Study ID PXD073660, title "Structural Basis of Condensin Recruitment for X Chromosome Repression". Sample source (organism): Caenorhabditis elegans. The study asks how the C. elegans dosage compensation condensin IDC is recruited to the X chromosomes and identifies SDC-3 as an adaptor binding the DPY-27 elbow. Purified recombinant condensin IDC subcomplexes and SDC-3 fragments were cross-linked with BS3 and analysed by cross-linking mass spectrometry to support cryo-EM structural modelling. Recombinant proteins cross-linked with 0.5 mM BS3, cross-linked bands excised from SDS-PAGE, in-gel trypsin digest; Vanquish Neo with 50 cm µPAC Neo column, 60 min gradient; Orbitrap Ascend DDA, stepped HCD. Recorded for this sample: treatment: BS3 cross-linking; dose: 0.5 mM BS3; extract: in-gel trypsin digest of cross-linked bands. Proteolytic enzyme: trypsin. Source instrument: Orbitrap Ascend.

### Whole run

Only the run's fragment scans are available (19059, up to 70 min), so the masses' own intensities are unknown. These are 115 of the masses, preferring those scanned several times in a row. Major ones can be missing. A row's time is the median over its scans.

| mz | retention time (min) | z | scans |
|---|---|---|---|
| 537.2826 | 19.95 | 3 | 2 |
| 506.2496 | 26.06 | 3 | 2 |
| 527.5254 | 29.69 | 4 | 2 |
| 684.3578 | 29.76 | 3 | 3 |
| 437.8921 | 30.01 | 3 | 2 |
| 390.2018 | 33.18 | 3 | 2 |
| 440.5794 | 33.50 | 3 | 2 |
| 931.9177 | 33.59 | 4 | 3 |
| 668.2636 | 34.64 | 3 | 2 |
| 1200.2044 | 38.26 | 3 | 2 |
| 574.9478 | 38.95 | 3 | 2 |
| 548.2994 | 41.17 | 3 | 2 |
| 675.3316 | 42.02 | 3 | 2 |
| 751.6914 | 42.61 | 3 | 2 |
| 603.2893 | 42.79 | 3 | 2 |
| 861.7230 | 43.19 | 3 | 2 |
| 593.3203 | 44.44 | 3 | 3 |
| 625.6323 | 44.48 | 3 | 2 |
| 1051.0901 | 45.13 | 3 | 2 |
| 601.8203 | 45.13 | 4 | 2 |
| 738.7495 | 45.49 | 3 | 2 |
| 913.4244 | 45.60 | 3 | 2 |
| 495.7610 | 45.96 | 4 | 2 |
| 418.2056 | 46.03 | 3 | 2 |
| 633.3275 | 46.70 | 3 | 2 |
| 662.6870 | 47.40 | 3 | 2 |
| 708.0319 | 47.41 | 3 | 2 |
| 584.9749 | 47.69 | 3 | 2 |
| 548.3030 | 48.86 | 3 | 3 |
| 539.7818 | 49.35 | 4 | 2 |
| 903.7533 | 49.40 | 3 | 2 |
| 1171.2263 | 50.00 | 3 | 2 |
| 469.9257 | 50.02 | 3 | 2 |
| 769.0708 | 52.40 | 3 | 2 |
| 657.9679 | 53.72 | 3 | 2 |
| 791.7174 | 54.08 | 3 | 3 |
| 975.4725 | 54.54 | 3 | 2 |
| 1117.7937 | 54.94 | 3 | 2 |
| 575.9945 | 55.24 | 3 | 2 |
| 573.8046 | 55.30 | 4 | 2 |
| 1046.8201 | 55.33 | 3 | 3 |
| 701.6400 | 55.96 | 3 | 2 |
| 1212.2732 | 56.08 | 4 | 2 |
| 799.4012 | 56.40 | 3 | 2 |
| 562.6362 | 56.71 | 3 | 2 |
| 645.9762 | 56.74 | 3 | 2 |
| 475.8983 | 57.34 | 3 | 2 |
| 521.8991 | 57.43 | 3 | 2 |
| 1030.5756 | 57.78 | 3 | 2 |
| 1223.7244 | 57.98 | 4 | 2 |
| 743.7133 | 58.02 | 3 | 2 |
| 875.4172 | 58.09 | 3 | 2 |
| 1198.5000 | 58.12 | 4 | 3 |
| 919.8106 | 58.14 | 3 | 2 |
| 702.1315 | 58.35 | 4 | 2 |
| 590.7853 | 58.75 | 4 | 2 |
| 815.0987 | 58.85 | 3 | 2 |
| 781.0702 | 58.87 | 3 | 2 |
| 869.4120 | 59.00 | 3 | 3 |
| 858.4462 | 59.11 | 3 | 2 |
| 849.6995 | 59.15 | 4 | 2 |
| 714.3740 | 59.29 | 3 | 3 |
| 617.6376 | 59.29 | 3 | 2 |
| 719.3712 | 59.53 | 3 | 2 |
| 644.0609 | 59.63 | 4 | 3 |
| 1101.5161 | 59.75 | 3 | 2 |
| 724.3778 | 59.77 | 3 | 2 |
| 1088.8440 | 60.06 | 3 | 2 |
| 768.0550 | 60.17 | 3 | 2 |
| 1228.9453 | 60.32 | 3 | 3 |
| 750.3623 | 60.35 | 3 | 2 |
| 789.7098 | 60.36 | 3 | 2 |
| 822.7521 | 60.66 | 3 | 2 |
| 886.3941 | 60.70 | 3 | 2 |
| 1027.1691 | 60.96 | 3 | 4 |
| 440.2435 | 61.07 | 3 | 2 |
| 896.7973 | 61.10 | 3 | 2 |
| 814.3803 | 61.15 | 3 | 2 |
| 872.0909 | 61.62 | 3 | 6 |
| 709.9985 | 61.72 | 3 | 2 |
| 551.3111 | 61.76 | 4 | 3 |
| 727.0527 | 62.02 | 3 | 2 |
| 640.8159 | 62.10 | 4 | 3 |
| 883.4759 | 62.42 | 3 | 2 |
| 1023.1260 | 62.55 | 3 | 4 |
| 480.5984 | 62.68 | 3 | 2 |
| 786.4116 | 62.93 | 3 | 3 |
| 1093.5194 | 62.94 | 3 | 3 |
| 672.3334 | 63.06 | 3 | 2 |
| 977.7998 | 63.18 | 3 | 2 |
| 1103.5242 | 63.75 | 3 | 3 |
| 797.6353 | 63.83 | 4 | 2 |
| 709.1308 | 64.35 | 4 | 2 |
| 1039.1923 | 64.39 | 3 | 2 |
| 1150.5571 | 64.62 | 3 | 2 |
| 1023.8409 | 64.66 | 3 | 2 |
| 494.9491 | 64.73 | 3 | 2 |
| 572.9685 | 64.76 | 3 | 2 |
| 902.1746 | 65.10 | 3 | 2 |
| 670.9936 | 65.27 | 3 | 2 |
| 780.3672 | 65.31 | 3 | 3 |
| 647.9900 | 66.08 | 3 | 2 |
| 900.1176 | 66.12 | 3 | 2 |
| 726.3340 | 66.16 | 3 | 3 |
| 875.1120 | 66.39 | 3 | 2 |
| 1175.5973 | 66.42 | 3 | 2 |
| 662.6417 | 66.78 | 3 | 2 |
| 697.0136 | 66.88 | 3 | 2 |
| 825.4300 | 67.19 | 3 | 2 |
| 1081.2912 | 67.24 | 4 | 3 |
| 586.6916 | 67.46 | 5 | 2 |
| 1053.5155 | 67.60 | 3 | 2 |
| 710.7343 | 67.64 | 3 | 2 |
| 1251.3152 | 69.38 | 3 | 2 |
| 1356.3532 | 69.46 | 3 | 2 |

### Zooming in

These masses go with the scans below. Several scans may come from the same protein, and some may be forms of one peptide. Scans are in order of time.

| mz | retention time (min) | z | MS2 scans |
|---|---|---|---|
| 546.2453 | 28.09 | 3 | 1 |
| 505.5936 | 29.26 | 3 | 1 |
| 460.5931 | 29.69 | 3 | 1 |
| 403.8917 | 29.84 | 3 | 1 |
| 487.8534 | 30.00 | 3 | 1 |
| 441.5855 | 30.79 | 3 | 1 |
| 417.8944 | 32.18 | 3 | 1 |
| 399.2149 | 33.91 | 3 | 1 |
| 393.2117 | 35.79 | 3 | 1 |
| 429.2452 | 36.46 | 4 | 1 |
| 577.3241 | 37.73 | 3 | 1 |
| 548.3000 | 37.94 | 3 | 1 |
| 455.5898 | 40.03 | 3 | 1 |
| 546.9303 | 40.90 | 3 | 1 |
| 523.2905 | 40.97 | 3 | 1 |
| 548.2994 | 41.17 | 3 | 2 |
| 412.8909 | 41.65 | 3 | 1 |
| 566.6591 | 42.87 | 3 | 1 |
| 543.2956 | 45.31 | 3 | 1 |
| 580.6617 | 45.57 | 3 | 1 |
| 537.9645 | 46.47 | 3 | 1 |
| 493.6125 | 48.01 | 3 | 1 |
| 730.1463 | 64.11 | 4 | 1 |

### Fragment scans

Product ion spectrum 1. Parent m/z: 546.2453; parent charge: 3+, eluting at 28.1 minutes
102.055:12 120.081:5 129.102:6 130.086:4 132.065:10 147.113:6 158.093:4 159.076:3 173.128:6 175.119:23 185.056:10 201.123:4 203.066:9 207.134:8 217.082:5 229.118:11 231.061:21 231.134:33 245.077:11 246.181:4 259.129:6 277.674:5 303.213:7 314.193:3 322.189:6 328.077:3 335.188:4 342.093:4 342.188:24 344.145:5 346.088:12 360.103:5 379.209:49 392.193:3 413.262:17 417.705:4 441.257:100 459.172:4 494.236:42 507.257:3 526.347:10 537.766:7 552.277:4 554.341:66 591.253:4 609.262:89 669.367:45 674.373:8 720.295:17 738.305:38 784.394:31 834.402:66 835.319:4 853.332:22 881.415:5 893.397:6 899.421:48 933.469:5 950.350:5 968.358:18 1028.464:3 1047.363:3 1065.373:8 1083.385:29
Possible identities:
1. (cam)-RQVLDDDEDDGFR	medium
Source protein: Condensin complex subunit dpy-26 (dpy-26, G5EGE9), if the peptide is right
Labelled peaks:
* 102.055 = imm E
* 120.081 = imm F
* 158.093 = y1-NH3
* 175.119 = y1
* 201.123 = internal-LD-CO
* 203.066 = internal-DD-CO
* 217.082 = internal-DE-CO
* 229.118 = internal-LD
* 231.061 = internal-DD
* 245.077 = internal-DE
* 277.674 = b4++
* 314.193 = a2
* 322.189 = y2
* 335.188 = b5++
* 342.093 = internal-DDE-H2O
* 342.188 = b2
* 344.145 = internal-LDD
* 346.088 = internal-DDD
* 360.103 = internal-DDE
* 379.209 = y3
* 413.262 = a3
* 441.257 = b3
* 459.172 = internal-LDDD
* 494.236 = y4
* 526.347 = a4
* 554.341 = b4
* 591.253 = y5-H2O
* 609.262 = y5
* 669.367 = b5
* 720.295 = y6-H2O
* 738.305 = y6
* 784.394 = b6
* 835.319 = y7-H2O
* 853.332 = y7
* 881.415 = b7-H2O
* 899.421 = b7
* 950.350 = y8-H2O
* 968.358 = y8
* 1028.464 = b8
* 1065.373 = y9-H2O
* 1083.385 = y9

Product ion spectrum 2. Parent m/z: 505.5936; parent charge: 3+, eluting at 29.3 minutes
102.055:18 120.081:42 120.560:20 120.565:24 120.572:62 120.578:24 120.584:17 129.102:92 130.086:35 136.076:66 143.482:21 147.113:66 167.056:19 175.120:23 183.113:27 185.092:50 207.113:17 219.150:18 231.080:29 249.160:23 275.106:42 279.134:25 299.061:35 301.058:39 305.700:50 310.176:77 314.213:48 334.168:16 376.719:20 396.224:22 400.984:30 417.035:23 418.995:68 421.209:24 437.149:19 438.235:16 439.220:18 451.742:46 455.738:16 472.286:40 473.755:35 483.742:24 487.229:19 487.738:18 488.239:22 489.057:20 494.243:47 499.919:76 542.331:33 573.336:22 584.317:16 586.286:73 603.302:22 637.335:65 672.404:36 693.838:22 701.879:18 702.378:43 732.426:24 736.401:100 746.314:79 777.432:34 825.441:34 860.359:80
Possible identities:
1. KKVGELNC(cam)FEYK	high
Source protein: Condensin complex subunit dpy-26 (dpy-26, G5EGE9)
Labelled peaks:
* 102.055 = imm E
* 120.081 = imm F
* 129.102 = b2++
* 130.086 = y1-NH3
* 136.076 = imm Y
* 147.113 = y1
* 310.176 = y2
* 376.719 = b7-NH3++
* 421.209 = y3-H2O
* 437.149 = internal-C(cam)FE
* 439.220 = y3
* 487.229 = y7++
* 499.919 = parent-NH3+++
* 542.331 = b5
* 586.286 = y4
* 603.302 = b10++
* 693.838 = y11++
* 746.314 = y5
* 860.359 = y6

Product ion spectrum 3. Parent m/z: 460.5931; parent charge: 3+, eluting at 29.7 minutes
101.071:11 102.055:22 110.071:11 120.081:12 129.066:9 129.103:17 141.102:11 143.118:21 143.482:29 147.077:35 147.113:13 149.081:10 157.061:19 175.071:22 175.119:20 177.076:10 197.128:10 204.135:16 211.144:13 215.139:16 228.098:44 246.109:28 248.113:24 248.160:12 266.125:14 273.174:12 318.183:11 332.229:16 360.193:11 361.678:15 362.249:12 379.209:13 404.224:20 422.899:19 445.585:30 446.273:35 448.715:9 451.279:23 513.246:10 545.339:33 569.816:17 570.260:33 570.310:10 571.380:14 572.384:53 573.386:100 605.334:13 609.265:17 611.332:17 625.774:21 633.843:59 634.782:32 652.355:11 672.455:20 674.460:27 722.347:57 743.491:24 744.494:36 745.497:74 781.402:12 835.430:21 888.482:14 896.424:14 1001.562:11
Possible identities:
1. IGAHIDDIVNK(cam)K	medium
Source protein: Condensin complex subunit dpy-26 (dpy-26, G5EGE9), if the peptide is right
Labelled peaks:
* 110.071 = imm H
* 129.103 = y1-H2O
* 143.118 = a2
* 147.113 = y1
* 266.125 = internal-GAH
* 273.174 = y4++
* 332.229 = y2
* 361.678 = b7++
* 379.209 = b4
* 422.899 = y11+++
* 446.273 = y3
* 545.339 = y4
* 569.816 = y9++
* 605.334 = y10++
* 633.843 = y11++
* 722.347 = b7
* 835.430 = b8
* 888.482 = y7
* 1001.562 = y8

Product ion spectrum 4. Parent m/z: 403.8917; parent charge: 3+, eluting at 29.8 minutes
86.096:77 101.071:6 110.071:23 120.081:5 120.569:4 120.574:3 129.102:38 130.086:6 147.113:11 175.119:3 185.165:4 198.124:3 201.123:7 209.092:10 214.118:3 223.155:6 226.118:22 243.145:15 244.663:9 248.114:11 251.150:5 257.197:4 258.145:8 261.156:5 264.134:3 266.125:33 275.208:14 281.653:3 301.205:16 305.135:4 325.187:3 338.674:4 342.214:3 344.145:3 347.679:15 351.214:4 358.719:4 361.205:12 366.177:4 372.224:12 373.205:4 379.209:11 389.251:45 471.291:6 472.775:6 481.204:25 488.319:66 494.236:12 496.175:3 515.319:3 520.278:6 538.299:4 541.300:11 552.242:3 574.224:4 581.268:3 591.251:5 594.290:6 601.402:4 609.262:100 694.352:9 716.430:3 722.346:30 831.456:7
Possible identities:
1. GAHIDDIVNKK	high
Source protein: Condensin complex subunit dpy-26 (dpy-26, G5EGE9)
Labelled peaks:
* 86.096 = imm L/I
* 101.071 = a2
* 110.071 = imm H
* 129.102 = y1-H2O
* 130.086 = y1-NH3
* 147.113 = y1
* 214.118 = internal-VN
* 223.155 = internal-HI-CO
* 243.145 = internal-NK
* 244.663 = y4++
* 248.114 = b3-H2O
* 251.150 = internal-HI
* 257.197 = y2-H2O
* 266.125 = b3
* 275.208 = y2
* 301.205 = y5++
* 305.135 = b6++
* 342.214 = internal-VNK
* 344.145 = internal-IDD
* 351.214 = a4
* 358.719 = y6++
* 361.205 = y9+++
* 366.177 = internal-HID
* 372.224 = y3-NH3
* 379.209 = b4
* 389.251 = y3
* 471.291 = y4-NH3
* 472.775 = y8++
* 481.204 = internal-HIDD
* 488.319 = y4
* 494.236 = b5
* 541.300 = y9++
* 581.268 = a6
* 591.251 = b6-H2O
* 601.402 = y5
* 609.262 = b6
* 694.352 = a7
* 716.430 = y6
* 722.346 = b7
* 831.456 = y7

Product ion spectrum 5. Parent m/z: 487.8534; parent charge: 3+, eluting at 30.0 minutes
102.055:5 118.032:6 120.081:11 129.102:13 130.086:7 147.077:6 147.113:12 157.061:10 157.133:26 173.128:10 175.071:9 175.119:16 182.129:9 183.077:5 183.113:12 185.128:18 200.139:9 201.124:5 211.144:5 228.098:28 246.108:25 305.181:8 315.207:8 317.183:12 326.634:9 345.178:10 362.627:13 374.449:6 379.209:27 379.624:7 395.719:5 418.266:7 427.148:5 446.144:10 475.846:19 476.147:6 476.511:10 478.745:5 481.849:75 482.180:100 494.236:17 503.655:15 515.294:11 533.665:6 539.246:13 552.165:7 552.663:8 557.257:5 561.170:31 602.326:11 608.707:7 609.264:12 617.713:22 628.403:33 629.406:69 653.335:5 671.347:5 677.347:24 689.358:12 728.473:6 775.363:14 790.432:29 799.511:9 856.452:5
Possible identities:
1. QVLDDDEDDGFR plus a calcium ion in place of two protons (+37.947 Da), site not determined	fairly high
Source protein: Condensin complex subunit dpy-26 (dpy-26, G5EGE9)
Labelled peaks:
* 102.055 = imm E
* 120.081 = imm F
* 175.119 = y1
* 200.139 = a2
* 374.449 = y9+++
* 379.209 = y3
* 446.144 = y7++
* 481.849 = parent-H2O+++
* 482.180 = parent-NH3+++
* 494.236 = y4
* 503.655 = y8++
* 552.165 = y9-H2O++
* 552.663 = y9-H2O++ isotope
* 561.170 = y9++
* 608.707 = y10-H2O++
* 609.264 = y5
* 617.713 = y10++

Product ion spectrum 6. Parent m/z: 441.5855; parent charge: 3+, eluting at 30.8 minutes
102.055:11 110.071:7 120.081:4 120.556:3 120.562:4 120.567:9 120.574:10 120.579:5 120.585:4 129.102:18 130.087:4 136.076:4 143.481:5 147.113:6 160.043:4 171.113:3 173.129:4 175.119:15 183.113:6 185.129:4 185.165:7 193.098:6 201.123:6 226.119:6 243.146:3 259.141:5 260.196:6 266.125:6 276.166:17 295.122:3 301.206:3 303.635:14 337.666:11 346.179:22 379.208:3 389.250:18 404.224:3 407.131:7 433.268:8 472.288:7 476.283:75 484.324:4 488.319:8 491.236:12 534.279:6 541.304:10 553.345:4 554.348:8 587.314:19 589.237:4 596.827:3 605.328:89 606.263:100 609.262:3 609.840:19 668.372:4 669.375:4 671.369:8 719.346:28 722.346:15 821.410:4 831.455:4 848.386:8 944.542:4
Compared with scan 4, this peptide measures about 113.08 Da heavier. Recurring here: scan 4's y1, y3, y4, y5++, y7 and y9++. Shifted by that mass: that scan's b3 to 379.208 (b4 here), b6 to 722.346 (b7 here).
Possible identities:
1. IGAHIDDIVNKK	high
Source protein: Condensin complex subunit dpy-26 (dpy-26, G5EGE9)
Labelled peaks:
* 110.071 = imm H
* 129.102 = y1-H2O
* 130.087 = y1-NH3
* 147.113 = y1
* 171.113 = b2
* 266.125 = internal-GAH
* 301.206 = y5++
* 379.208 = b4
* 389.250 = y3
* 488.319 = y4
* 541.304 = y9++
* 605.328 = y11++
* 722.346 = b7
* 831.455 = y7
* 944.542 = y8

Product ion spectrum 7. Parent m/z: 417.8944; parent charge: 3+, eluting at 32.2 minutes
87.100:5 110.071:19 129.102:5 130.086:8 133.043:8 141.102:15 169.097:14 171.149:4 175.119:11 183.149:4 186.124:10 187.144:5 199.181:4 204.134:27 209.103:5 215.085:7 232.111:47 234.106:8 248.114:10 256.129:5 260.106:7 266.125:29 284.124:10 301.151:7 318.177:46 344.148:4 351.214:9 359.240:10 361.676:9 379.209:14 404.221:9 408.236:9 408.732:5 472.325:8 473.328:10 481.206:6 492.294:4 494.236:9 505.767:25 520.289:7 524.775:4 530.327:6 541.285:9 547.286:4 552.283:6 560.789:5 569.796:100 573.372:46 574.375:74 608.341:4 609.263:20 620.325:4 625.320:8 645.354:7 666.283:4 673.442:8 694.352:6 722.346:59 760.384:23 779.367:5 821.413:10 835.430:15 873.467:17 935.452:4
Possible identities: none found

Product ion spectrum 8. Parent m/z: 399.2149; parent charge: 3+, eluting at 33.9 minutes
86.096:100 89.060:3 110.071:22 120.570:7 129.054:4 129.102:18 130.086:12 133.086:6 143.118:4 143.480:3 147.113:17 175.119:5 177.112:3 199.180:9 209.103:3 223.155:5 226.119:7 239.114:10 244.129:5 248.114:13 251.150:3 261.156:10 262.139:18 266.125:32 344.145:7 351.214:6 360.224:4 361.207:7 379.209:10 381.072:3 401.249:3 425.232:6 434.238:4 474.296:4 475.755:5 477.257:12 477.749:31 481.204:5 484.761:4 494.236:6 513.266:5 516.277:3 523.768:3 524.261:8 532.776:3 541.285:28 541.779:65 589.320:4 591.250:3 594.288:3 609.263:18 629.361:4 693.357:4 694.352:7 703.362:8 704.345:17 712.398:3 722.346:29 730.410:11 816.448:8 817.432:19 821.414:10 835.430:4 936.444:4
Relative to scan 6, the neutral mass is about 127.11 Da lighter. The peaks in common include that scan's b4, b7 and y1. Shifted by that mass, divided by the ion's charge: scan 6's y3 to 262.139 (y2 here), y4 to 361.207 (y3 here), y7 to 704.345 (y6 here), y8 to 817.432 (y7 here), y9++ to 477.749 (y8++ here).
Possible identities:
1. IGAHIDDIVN(deam)K	high
Source protein: Condensin complex subunit dpy-26 (dpy-26, G5EGE9)
Labelled peaks:
* 86.096 = imm L/I
* 110.071 = imm H
* 129.102 = y1-H2O
* 130.086 = y1-NH3
* 143.118 = a2
* 147.113 = y1
* 209.103 = internal-AH
* 223.155 = internal-HI-CO
* 244.129 = y2-H2O
* 251.150 = internal-HI
* 262.139 = y2
* 266.125 = internal-GAH
* 344.145 = internal-IDD
* 351.214 = a4
* 361.207 = y3
* 379.209 = b4
* 474.296 = y4
* 477.749 = y8++
* 481.204 = internal-HIDD
* 513.266 = y9++
* 532.776 = y10-H2O++
* 541.779 = y10++
* 589.320 = y5
* 694.352 = a7
* 704.345 = y6
* 722.346 = b7
* 817.432 = y7
* 835.430 = b8

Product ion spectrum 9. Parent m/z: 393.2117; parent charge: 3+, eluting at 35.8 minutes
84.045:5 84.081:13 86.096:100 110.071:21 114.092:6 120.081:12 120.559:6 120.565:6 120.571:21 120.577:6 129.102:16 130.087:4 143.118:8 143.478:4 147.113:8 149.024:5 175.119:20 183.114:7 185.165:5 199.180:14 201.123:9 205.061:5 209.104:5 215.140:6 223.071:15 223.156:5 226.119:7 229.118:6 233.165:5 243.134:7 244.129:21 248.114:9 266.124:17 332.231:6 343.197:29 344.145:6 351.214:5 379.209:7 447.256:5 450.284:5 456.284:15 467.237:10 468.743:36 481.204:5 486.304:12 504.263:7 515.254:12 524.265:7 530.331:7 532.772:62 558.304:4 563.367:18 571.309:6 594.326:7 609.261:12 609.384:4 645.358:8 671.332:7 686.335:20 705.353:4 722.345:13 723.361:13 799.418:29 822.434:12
Against scan 8, the neutral mass is about 18.01 Da lighter. The peaks in common include that scan's b4, b7 and y1. Shifted by that mass: that scan's y2 to 244.129, y3 to 343.197, y4 to 456.284, y5 to 571.309, y6 to 686.335.
Possible identities:
1. IGAHIDDIVN(-nh3)K	medium
Source protein: Condensin complex subunit dpy-26 (dpy-26, G5EGE9), if the peptide is right
Labelled peaks:
* 84.081 = imm K-NH3
* 86.096 = imm L/I
* 110.071 = imm H
* 129.102 = y1-H2O
* 130.087 = y1-NH3
* 143.118 = a2
* 147.113 = y1
* 201.123 = internal-ID-CO
* 209.104 = internal-AH
* 226.119 = y2-H2O
* 229.118 = internal-ID
* 244.129 = y2
* 266.124 = internal-GAH
* 343.197 = y3
* 344.145 = internal-IDD
* 351.214 = a4
* 379.209 = b4
* 456.284 = y4
* 468.743 = y8++
* 481.204 = internal-HIDD
* 504.263 = y9++
* 532.772 = y10++
* 571.309 = y5
* 686.335 = y6
* 722.345 = b7
* 799.418 = y7

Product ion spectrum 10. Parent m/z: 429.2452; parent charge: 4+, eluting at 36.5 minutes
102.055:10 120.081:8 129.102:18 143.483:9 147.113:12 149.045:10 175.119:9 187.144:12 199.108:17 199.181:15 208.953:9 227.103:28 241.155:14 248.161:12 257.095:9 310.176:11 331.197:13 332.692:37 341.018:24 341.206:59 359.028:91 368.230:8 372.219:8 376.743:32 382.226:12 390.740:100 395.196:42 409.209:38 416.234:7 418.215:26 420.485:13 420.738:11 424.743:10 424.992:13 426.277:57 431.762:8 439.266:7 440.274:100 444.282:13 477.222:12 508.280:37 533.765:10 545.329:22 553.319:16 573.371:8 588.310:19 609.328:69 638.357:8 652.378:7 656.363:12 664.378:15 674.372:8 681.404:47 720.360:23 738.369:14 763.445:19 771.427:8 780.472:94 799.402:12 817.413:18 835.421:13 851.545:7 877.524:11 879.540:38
Possible identities:
1. KIRPADVVPETIM(ox)TK	high
Source protein: Condensin complex subunit dpy-26 (dpy-26, G5EGE9)
Labelled peaks:
* 102.055 = imm E
* 129.102 = y1-H2O
* 147.113 = y1
* 199.108 = internal-PE-CO
* 227.103 = internal-PE
* 248.161 = y2
* 331.197 = y3-CH4SO
* 332.692 = b6-NH3++
* 341.206 = b6++
* 382.226 = b7-NH3++
* 390.740 = b7++
* 395.196 = y3
* 409.209 = y7-H2O++
* 418.215 = y7++
* 424.743 = parent-H2O++++
* 424.992 = parent-NH3++++
* 431.762 = b8-NH3++
* 440.274 = b8++
* 444.282 = y4-CH4SO
* 508.280 = y4
* 545.329 = y5-CH4SO
* 553.319 = b10++
* 609.328 = y5
* 664.378 = b6-NH3
* 674.372 = y6-CH4SO
* 681.404 = b6
* 720.360 = y6-H2O
* 738.369 = y6
* 763.445 = b7-NH3
* 771.427 = y7-CH4SO
* 780.472 = b7
* 817.413 = y7-H2O
* 835.421 = y7
* 851.545 = a8
* 879.540 = b8

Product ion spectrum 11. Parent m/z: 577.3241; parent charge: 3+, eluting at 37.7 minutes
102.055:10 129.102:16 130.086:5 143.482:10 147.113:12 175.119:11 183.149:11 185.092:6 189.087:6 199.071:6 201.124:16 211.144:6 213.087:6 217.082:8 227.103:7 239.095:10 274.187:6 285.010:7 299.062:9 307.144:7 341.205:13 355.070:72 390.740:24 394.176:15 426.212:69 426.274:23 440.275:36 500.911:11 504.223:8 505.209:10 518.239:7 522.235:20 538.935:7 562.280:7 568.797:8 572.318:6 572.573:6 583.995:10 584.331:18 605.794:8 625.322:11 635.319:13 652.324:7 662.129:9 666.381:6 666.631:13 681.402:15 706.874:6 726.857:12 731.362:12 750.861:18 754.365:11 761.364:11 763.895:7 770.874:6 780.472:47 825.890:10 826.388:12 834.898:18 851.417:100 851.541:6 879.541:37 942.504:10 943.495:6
Possible identities:
1. KIRPADVVPETIM(diox)TK	low
Source protein: Condensin complex subunit dpy-26 (dpy-26, G5EGE9), if the peptide is right
Labelled peaks:
* 102.055 = imm E
* 129.102 = y1-H2O
* 130.086 = y1-NH3
* 147.113 = y1
* 341.205 = b6++
* 390.740 = b7++
* 426.212 = y7++
* 440.275 = b8++
* 625.322 = y5
* 681.402 = b6
* 754.365 = y6
* 780.472 = b7
* 851.417 = y7
* 851.541 = a8
* 879.541 = b8

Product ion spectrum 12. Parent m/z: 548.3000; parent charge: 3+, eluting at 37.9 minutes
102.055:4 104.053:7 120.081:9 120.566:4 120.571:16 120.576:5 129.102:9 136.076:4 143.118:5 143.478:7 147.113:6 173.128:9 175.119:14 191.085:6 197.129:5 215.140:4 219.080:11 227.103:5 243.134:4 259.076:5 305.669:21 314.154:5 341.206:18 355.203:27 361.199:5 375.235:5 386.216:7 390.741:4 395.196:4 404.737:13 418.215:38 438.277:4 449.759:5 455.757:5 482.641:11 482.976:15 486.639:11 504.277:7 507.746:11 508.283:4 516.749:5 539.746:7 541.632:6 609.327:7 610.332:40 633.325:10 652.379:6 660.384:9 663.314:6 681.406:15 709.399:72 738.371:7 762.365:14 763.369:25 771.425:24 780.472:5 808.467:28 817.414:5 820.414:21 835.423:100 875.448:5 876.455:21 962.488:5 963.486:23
Possible identities:
1. IRPAD(cam)VVPETIM(ox)TK	low
2. (cam)-IRPADVVPETIM(ox)TK	very low
The fragments leave the site open.
Source protein: Condensin complex subunit dpy-26 (dpy-26, G5EGE9), if the peptide is right
Labelled peaks, taking the likeliest candidate:
* 102.055 = imm E
* 104.053 = imm M
* 129.102 = y1-H2O
* 147.113 = y1
* 175.119 = b3-H2O++
* 197.129 = internal-VP
* 215.140 = internal-TI
* 227.103 = internal-PE
* 305.669 = b5++
* 355.203 = b6++
* 386.216 = y7-CH4SO++
* 395.196 = y3
* 404.737 = b7++
* 418.215 = y7++
* 508.283 = y4
* 609.327 = y5
* 610.332 = b5
* 681.406 = a6
* 709.399 = b6
* 738.371 = y6
* 771.425 = y7-CH4SO
* 780.472 = a7
* 808.467 = b7
* 817.414 = y7-H2O
* 835.423 = y7

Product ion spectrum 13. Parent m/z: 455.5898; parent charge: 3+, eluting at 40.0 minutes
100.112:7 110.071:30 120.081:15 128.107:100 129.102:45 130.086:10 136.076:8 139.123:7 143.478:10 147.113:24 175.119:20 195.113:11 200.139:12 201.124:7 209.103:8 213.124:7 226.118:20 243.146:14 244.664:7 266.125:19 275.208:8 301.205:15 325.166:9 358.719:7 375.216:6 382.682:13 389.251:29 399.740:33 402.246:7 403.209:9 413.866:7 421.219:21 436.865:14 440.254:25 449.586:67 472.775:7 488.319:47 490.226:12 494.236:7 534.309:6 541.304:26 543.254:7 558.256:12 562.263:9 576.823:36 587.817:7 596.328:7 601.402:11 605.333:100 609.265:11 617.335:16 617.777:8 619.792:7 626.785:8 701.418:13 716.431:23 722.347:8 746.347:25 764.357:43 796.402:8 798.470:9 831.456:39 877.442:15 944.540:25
Compared with scan 6, the neutral mass is about 42.01 Da heavier. The peaks in common include scan 6's y1, y3, y4, y5++, y7, y8, y9++ and y11++. Moved by the same mass: scan 6's b2 to 213.124, b4 to 421.219, b7 to 764.357.
Possible identities:
1. (ac)-IGAHIDDIVNKK	fairly high
Source protein: Condensin complex subunit dpy-26 (dpy-26, G5EGE9)
Labelled peaks:
* 110.071 = imm H
* 128.107 = a1
* 129.102 = y1-H2O
* 130.086 = y1-NH3
* 147.113 = y1
* 195.113 = b2-H2O
* 209.103 = internal-AH
* 213.124 = b2
* 243.146 = internal-NK
* 244.664 = y4++
* 266.125 = internal-GAH
* 275.208 = y2
* 301.205 = y5++
* 325.166 = b6++
* 358.719 = y6++
* 382.682 = b7++
* 389.251 = y3
* 403.209 = b4-H2O
* 421.219 = b4
* 449.586 = parent-H2O+++
* 472.775 = y8++
* 488.319 = y4
* 534.309 = b5
* 541.304 = y9++
* 576.823 = y10++
* 596.328 = y11-H2O++
* 601.402 = y5
* 605.333 = y11++
* 716.431 = y6
* 746.347 = b7-H2O
* 764.357 = b7
* 831.456 = y7
* 877.442 = b8
* 944.540 = y8

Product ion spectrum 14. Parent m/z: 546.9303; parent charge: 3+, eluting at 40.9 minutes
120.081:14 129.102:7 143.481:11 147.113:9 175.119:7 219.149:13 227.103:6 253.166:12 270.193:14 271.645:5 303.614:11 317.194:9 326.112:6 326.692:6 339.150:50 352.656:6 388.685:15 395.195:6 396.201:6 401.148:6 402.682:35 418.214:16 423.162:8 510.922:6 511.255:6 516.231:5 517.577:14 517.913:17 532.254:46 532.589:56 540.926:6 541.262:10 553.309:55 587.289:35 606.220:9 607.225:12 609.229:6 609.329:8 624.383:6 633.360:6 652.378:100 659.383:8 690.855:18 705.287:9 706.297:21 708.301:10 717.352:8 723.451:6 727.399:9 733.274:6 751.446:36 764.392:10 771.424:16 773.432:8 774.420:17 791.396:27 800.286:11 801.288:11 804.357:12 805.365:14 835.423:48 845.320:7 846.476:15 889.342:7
Against scan 10, the neutral mass is about 75.18 Da lighter. Recurring here: scan 10's y1, y3, y5, y7 and y7++. Moved by the same mass, divided by the ion's charge: that scan's b6 to 606.220 (b5 here), b6++ to 303.614 (b5++ here), b7 to 705.287 (b6 here), b8 to 804.357 (b7 here), b8++ to 402.682 (b7++ here).
Possible identities:
1. IRPADVVPETIM(ox)TK with an iron(III) ion in place of three protons (+52.911 Da) (unlocalised)	fairly high
Source protein: Condensin complex subunit dpy-26 (dpy-26, G5EGE9)
Labelled peaks:
* 129.102 = y1-H2O
* 147.113 = y1
* 175.119 = b3-H2O++
* 253.166 = b2-NH3
* 270.193 = b2
* 303.614 = b5++
* 395.195 = y3
* 402.682 = b7++
* 418.214 = y7++
* 540.926 = parent-H2O+++
* 541.262 = parent-H2O+++ isotope
* 606.220 = b5
* 609.329 = y5
* 705.287 = b6
* 771.424 = y7-CH4SO
* 804.357 = b7
* 835.423 = y7

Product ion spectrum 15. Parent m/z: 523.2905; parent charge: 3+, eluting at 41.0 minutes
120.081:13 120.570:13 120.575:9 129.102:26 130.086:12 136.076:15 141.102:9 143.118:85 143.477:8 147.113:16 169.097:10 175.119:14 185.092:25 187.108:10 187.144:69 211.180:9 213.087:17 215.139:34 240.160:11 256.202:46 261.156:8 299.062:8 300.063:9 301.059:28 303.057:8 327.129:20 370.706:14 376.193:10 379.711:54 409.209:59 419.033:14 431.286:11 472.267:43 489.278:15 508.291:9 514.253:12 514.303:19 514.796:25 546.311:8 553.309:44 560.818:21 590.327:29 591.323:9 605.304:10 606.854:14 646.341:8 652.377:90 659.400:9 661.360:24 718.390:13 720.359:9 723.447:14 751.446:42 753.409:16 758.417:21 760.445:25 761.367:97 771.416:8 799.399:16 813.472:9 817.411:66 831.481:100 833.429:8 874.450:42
Possible identities:
1. IRPADVVPET(-h2o)IM(ox)TK	very low
2. IRPADVVPETIM(ox)T(-h2o)K	very low
The fragments leave the site open.
Source protein: Condensin complex subunit dpy-26 (dpy-26, G5EGE9), if the peptide is right
Labelled peaks, taking the likeliest candidate:
* 129.102 = y1-H2O
* 130.086 = y1-NH3
* 147.113 = y1
* 175.119 = b3-H2O++
* 409.209 = y7++
* 489.278 = b9++
* 553.309 = b5
* 591.323 = y5
* 652.377 = b6
* 720.359 = y6
* 723.447 = a7
* 751.446 = b7
* 753.409 = y7-CH4SO
* 799.399 = y7-H2O
* 817.411 = y7

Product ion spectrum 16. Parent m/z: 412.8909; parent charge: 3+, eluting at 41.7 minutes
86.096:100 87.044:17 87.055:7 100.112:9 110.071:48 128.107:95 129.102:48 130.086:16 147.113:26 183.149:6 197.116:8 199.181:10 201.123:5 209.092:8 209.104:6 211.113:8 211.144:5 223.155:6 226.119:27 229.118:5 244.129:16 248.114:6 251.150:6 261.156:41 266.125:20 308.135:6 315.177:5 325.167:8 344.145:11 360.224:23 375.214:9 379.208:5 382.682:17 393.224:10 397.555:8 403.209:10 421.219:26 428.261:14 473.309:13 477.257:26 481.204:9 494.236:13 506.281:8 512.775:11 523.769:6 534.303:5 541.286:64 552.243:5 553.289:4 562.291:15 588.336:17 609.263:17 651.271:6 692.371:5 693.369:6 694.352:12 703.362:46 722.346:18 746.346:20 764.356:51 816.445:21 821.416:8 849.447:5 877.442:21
Against scan 13, this peptide measures about 128.10 Da lighter. Shared peaks include scan 13's b4, b5, b6++, b7, b7++, b8 and y1. Moved by the same mass: scan 13's y3 to 261.156 (y2 here), y4 to 360.224 (y3 here), y5 to 473.309 (y4 here), y6 to 588.336 (y5 here), y7 to 703.362 (y6 here).
Possible identities:
1. (ac)-IGAHIDDIVNK	fairly high
Source protein: Condensin complex subunit dpy-26 (dpy-26, G5EGE9)
Labelled peaks:
* 86.096 = imm L/I
* 87.055 = imm N
* 110.071 = imm H
* 128.107 = a1
* 129.102 = y1-H2O
* 130.086 = y1-NH3
* 147.113 = y1
* 201.123 = internal-ID-CO
* 209.104 = internal-AH
* 211.113 = b4++
* 223.155 = internal-HI-CO
* 229.118 = internal-ID
* 244.129 = y2-NH3
* 251.150 = internal-HI
* 261.156 = y2
* 266.125 = internal-GAH
* 325.167 = b6++
* 344.145 = internal-IDD
* 360.224 = y3
* 379.208 = internal-GAHI
* 382.682 = b7++
* 393.224 = a4
* 403.209 = b4-H2O
* 421.219 = b4
* 473.309 = y4
* 477.257 = y8++
* 481.204 = internal-HIDD
* 512.775 = y9++
* 534.303 = b5
* 541.286 = y10++
* 588.336 = y5
* 703.362 = y6
* 746.346 = b7-H2O
* 764.356 = b7
* 816.445 = y7
* 849.447 = a8
* 877.442 = b8

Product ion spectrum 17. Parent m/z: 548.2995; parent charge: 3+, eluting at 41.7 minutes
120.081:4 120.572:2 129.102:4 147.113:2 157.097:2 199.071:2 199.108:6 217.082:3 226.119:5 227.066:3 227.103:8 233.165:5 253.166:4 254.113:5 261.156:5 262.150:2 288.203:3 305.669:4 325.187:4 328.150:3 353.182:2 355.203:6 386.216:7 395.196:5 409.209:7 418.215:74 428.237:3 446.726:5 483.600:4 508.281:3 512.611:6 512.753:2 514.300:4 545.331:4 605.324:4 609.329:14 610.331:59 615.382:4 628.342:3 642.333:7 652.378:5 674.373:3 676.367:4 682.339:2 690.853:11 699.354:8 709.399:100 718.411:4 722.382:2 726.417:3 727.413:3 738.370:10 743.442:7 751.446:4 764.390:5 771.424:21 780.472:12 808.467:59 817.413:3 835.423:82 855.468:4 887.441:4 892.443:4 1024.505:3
Against scan 14, this peptide measures about 4.11 Da heavier. Shared peaks include scan 14's y1, y3, y5, y7 and y7++. Shifted by that mass, divided by the ion's charge: scan 14's b5 to 610.331, b5++ to 305.669, b6 to 709.399, b7 to 808.467.
Possible identities:
1. IRPAD(cam)VVPETIM(ox)TK	low
2. (cam)-IRPADVVPETIM(ox)TK	very low
The fragments leave the site open.
Source protein: Condensin complex subunit dpy-26 (dpy-26, G5EGE9), if the peptide is right
Labelled peaks, taking the likeliest candidate:
* 129.102 = y1-H2O
* 147.113 = y1
* 199.108 = internal-PE-CO
* 227.103 = internal-PE
* 253.166 = b2-NH3
* 305.669 = b5++
* 328.150 = internal-PET
* 355.203 = b6++
* 386.216 = y7-CH4SO++
* 395.196 = y3
* 409.209 = y7-H2O++
* 418.215 = y7++
* 508.281 = y4
* 545.331 = y5-CH4SO
* 609.329 = y5
* 610.331 = b5
* 674.373 = y6-CH4SO
* 709.399 = b6
* 738.370 = y6
* 771.424 = y7-CH4SO
* 780.472 = a7
* 808.467 = b7
* 817.413 = y7-H2O
* 835.423 = y7

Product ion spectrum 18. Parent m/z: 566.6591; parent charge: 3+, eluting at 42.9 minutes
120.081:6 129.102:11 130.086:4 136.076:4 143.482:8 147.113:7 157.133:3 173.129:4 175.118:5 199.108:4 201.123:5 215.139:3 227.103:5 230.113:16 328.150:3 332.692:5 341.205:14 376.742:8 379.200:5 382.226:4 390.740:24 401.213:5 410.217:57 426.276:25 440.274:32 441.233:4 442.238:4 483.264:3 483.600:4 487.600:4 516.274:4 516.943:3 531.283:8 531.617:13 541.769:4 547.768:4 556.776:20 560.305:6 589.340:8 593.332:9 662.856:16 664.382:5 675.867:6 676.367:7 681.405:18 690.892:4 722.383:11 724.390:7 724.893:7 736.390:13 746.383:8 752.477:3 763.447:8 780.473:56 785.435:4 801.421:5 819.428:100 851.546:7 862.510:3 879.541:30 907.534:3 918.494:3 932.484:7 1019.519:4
Compared with scan 10, this peptide measures about 16.00 Da lighter. The peaks in common include scan 10's b6, b6++, b7, b7++, b8, b8++ and y1. Moved by the same mass, divided by the ion's charge: that scan's y3 to 379.200, y5 to 593.332, y7 to 819.428, y7++ to 410.217.
Possible identities:
1. KIRPADVVPETIMTK	high
Source protein: Condensin complex subunit dpy-26 (dpy-26, G5EGE9)
Labelled peaks:
* 129.102 = y1-H2O
* 130.086 = y1-NH3
* 147.113 = y1
* 199.108 = internal-PE-CO
* 215.139 = internal-TI
* 227.103 = internal-PE
* 328.150 = internal-PET
* 332.692 = b6-NH3++
* 341.205 = b6++
* 379.200 = y3
* 382.226 = b7-NH3++
* 390.740 = b7++
* 401.213 = y7-H2O++
* 410.217 = y7++
* 440.274 = b8++
* 441.233 = internal-PETI
* 593.332 = y5
* 664.382 = b6-NH3
* 681.405 = b6
* 752.477 = a7
* 763.447 = b7-NH3
* 780.473 = b7
* 785.435 = y14++
* 801.421 = y7-H2O
* 819.428 = y7
* 851.546 = a8
* 862.510 = b8-NH3
* 879.541 = b8
* 918.494 = y8

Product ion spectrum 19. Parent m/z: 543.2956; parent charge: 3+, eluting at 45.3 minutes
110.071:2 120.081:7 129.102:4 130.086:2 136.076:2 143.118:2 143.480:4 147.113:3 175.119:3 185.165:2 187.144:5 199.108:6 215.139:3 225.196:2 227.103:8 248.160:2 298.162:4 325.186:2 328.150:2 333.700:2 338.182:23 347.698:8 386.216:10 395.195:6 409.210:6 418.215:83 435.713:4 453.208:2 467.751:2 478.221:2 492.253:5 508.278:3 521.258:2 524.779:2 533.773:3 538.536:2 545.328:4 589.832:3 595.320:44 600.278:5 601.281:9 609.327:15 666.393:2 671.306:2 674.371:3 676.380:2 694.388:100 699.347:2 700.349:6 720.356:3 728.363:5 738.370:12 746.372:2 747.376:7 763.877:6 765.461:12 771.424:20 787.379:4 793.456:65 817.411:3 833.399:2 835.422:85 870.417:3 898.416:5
Against scan 14, the neutral mass is about 10.90 Da lighter. Shared peaks include scan 14's y1, y3, y5, y7 and y7++. Moved by the same mass, divided by the ion's charge: that scan's b5 to 595.320, b5++ to 298.162, b6 to 694.388, b7 to 793.456.
Possible identities:
1. (ac)-IRPADVVPETIM(ox)TK	medium
Source protein: Condensin complex subunit dpy-26 (dpy-26, G5EGE9), if the peptide is right
Labelled peaks:
* 129.102 = y1-H2O
* 130.086 = y1-NH3
* 147.113 = y1
* 187.144 = internal-TI-CO
* 199.108 = internal-PE-CO
* 215.139 = internal-TI
* 227.103 = internal-PE
* 248.160 = y2
* 298.162 = b5++
* 328.150 = internal-PET
* 347.698 = b6++
* 386.216 = y7-CH4SO++
* 395.195 = y3
* 409.210 = y7-H2O++
* 418.215 = y7++
* 467.751 = y8++
* 508.278 = y4
* 545.328 = y5-CH4SO
* 595.320 = b5
* 609.327 = y5
* 666.393 = a6
* 674.371 = y6-CH4SO
* 676.380 = b6-H2O
* 694.388 = b6
* 720.356 = y6-H2O
* 738.370 = y6
* 765.461 = a7
* 771.424 = y7-CH4SO
* 793.456 = b7
* 817.411 = y7-H2O
* 835.422 = y7

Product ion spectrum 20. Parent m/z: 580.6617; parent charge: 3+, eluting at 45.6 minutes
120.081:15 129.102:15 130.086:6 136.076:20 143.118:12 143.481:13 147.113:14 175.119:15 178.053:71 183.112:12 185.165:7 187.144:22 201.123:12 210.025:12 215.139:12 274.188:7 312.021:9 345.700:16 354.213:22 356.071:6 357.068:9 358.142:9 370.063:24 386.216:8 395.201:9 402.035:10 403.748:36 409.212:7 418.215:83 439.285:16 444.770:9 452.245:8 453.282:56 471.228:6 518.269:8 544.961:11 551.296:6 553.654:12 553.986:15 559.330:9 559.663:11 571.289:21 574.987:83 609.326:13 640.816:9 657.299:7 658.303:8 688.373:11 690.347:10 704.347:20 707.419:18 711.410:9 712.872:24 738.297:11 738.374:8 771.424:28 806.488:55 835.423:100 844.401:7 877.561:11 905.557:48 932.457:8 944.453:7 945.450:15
Possible identities:
1. (+26)-KIRPADVVPETIM(ox)TK	low
Source protein: Condensin complex subunit dpy-26 (dpy-26, G5EGE9), if the peptide is right
Labelled peaks:
* 129.102 = y1-H2O
* 130.086 = y1-NH3
* 147.113 = y1
* 187.144 = internal-TI-CO
* 215.139 = internal-TI
* 345.700 = b6-NH3++
* 354.213 = b6++
* 386.216 = y7-CH4SO++
* 403.748 = b7++
* 409.212 = y7-H2O++
* 418.215 = y7++
* 444.770 = b8-NH3++
* 453.282 = b8++
* 559.330 = parent-CH4SO+++
* 559.663 = parent-CH4SO+++ isotope
* 574.987 = parent-NH3+++
* 609.326 = y5
* 707.419 = b6
* 738.374 = y6
* 771.424 = y7-CH4SO
* 806.488 = b7
* 835.423 = y7
* 877.561 = a8
* 905.557 = b8

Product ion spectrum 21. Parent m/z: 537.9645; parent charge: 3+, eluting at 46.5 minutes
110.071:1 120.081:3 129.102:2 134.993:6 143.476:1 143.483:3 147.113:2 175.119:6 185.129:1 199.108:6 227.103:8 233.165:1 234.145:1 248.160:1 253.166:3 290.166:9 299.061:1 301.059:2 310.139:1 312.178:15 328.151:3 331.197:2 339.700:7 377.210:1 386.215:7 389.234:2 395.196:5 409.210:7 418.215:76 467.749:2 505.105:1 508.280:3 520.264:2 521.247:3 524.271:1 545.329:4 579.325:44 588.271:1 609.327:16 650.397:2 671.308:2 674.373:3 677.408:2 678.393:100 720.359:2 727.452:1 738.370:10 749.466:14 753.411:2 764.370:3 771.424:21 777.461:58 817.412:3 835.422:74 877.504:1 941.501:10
Relative to scan 14, this peptide measures about 26.90 Da lighter. Shared peaks include scan 14's y1, y3, y5, y7 and y7++. Moved by the same mass, divided by the ion's charge: scan 14's b5 to 579.325, b5++ to 290.166, b6 to 678.393, b7 to 777.461, b7++ to 389.234.
Possible identities:
1. (+26)-IRPADVVPETIM(ox)TK	low
Source protein: Condensin complex subunit dpy-26 (dpy-26, G5EGE9), if the peptide is right
Labelled peaks:
* 129.102 = y1-H2O
* 147.113 = y1
* 199.108 = internal-PE-CO
* 227.103 = internal-PE
* 248.160 = y2
* 290.166 = b5++
* 310.139 = internal-PET-H2O
* 328.151 = internal-PET
* 331.197 = y3-CH4SO
* 339.700 = b6++
* 386.215 = y7-CH4SO++
* 389.234 = b7++
* 395.196 = y3
* 409.210 = y7-H2O++
* 418.215 = y7++
* 467.749 = y8++
* 508.280 = y4
* 545.329 = y5-CH4SO
* 579.325 = b5
* 588.271 = internal-PETIM(ox)
* 609.327 = y5
* 650.397 = a6
* 674.373 = y6-CH4SO
* 678.393 = b6
* 720.359 = y6-H2O
* 738.370 = y6
* 749.466 = a7
* 771.424 = y7-CH4SO
* 777.461 = b7
* 817.412 = y7-H2O
* 835.422 = y7

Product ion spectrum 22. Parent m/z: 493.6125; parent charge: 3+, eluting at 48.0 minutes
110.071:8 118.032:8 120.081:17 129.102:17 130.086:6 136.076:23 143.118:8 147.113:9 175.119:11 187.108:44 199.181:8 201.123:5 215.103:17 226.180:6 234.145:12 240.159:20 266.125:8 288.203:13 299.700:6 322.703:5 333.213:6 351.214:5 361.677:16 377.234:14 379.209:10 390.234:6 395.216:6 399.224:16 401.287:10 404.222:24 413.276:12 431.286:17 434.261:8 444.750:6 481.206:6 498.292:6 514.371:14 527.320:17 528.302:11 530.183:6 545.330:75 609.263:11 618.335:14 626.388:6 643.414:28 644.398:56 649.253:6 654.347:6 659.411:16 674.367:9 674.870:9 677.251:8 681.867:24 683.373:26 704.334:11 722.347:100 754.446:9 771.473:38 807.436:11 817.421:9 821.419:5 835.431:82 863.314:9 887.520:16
Possible identities:
1. IGAHIDDIVNK(fo)KK	very low
2. IGAHIDDIVNKK(fo)K	very low
The fragments leave the site open.
Source protein: Condensin complex subunit dpy-26 (dpy-26, G5EGE9), if the peptide is right
Labelled peaks, taking the likeliest candidate:
* 110.071 = imm H
* 129.102 = y1-H2O
* 130.086 = y1-NH3
* 143.118 = a2
* 147.113 = y1
* 266.125 = internal-GAH
* 351.214 = a4
* 361.677 = b7++
* 379.209 = b4
* 481.206 = internal-HIDD
* 674.367 = y12-H2O++
* 674.870 = y12-NH3++
* 683.373 = y12++
* 704.334 = b7-H2O
* 722.347 = b7
* 807.436 = a8
* 817.421 = b8-H2O
* 835.431 = b8

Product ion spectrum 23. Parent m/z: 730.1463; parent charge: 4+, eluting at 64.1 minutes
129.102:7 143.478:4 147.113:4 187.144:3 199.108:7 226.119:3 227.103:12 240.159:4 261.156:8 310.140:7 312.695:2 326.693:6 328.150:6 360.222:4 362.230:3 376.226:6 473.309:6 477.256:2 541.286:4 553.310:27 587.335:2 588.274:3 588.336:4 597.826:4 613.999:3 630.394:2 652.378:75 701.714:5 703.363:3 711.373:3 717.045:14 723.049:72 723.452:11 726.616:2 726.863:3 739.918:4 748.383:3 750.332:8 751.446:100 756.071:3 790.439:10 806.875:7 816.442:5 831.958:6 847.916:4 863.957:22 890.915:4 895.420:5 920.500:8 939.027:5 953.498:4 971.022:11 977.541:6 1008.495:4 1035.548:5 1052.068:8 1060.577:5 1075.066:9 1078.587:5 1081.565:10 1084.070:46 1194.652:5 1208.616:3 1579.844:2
Possible identities:
1. IRPADVVPETIM(ox)TK(fo)IGAHIDDIVNKK	very low
Source protein: Condensin complex subunit dpy-26 (dpy-26, G5EGE9), if the peptide is right
Labelled peaks:
* 129.102 = y1-H2O
* 147.113 = y1
* 199.108 = internal-PE-CO
* 227.103 = internal-PE
* 310.140 = internal-PET-H2O
* 326.693 = b6++
* 328.150 = internal-PET
* 376.226 = b7++
* 553.310 = b5
* 587.335 = b11-H2O++
* 613.999 = y16+++
* 652.378 = b6
* 711.373 = b13-H2O++
* 723.049 = y19+++
* 723.452 = a7
* 739.918 = y13++
* 751.446 = b7
* 756.071 = y20+++
* 790.439 = y14++
* 831.958 = y15-CH4SO++
* 863.957 = y15++
* 920.500 = y16++
* 939.027 = y17-CH4SO++
* 971.022 = y17++
* 977.541 = b9
* 1035.548 = y18++
* 1052.068 = y19-CH4SO++
* 1060.577 = b10-H2O
* 1075.066 = y19-H2O++
* 1078.587 = b10
* 1084.070 = y19++

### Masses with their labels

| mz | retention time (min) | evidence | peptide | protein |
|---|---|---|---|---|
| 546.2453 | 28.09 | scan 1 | (cam)-RQVLDDDEDDGFR (uncertain) | dpy-26, if the peptide is right |
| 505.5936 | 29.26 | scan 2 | KKVGELNC(cam)FEYK | dpy-26 |
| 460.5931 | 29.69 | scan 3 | IGAHIDDIVNK(cam)K (uncertain) | dpy-26, if the peptide is right |
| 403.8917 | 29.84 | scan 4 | GAHIDDIVNKK | dpy-26 |
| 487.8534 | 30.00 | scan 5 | QVLDDDEDDGFR with a calcium ion in place of two protons (+37.947 Da); the site is not settled | dpy-26 |
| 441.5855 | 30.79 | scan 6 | IGAHIDDIVNKK | dpy-26 |
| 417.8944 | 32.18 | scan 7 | not assigned | - |
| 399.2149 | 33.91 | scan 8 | IGAHIDDIVN(deam)K | dpy-26 |
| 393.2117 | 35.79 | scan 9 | IGAHIDDIVN(-nh3)K (uncertain) | dpy-26, if the peptide is right |
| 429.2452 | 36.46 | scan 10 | KIRPADVVPETIM(ox)TK | dpy-26 |
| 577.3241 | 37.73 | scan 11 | KIRPADVVPETIM(diox)TK (only a guess) | dpy-26, if the peptide is right |
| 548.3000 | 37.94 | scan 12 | IRPAD(cam)VVPETIM(ox)TK (only a guess) | dpy-26, if the peptide is right |
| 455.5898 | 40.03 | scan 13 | (ac)-IGAHIDDIVNKK | dpy-26 |
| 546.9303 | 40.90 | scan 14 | IRPADVVPETIM(ox)TK, carrying an iron(III) ion in place of three protons (+52.911 Da) at an undetermined site | dpy-26 |
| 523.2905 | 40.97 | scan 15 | IRPADVVPET(-h2o)IM(ox)TK (only a guess) | dpy-26, if the peptide is right |
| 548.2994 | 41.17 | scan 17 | IRPAD(cam)VVPETIM(ox)TK (uncertain) | dpy-26, if the peptide is right |
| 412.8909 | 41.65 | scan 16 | (ac)-IGAHIDDIVNK | dpy-26 |
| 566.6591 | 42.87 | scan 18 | KIRPADVVPETIMTK | dpy-26 |
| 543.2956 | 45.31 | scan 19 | (ac)-IRPADVVPETIM(ox)TK (uncertain) | dpy-26, if the peptide is right |
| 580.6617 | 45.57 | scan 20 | (+26)-KIRPADVVPETIM(ox)TK (only a guess) | dpy-26, if the peptide is right |
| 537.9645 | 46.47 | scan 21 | (+26)-IRPADVVPETIM(ox)TK (uncertain) | dpy-26, if the peptide is right |
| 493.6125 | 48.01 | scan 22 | IGAHIDDIVNK(fo)KK (only a guess) | dpy-26, if the peptide is right |
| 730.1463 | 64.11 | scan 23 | IRPADVVPETIM(ox)TK(fo)IGAHIDDIVNKK (only a guess) | dpy-26, if the peptide is right |

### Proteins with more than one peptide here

- Scans 2, 4, 5, 6, 8, 10, 13, 14, 16 and 18: 7 peptides of Condensin complex subunit dpy-26 (dpy-26, G5EGE9). These scans cover residues 16-27 and 39-76 of its 1263 residues. Scans 1, 3, 9, 11, 12, 15, 17, 19, 20, 21, 22 and 23 may belong here too.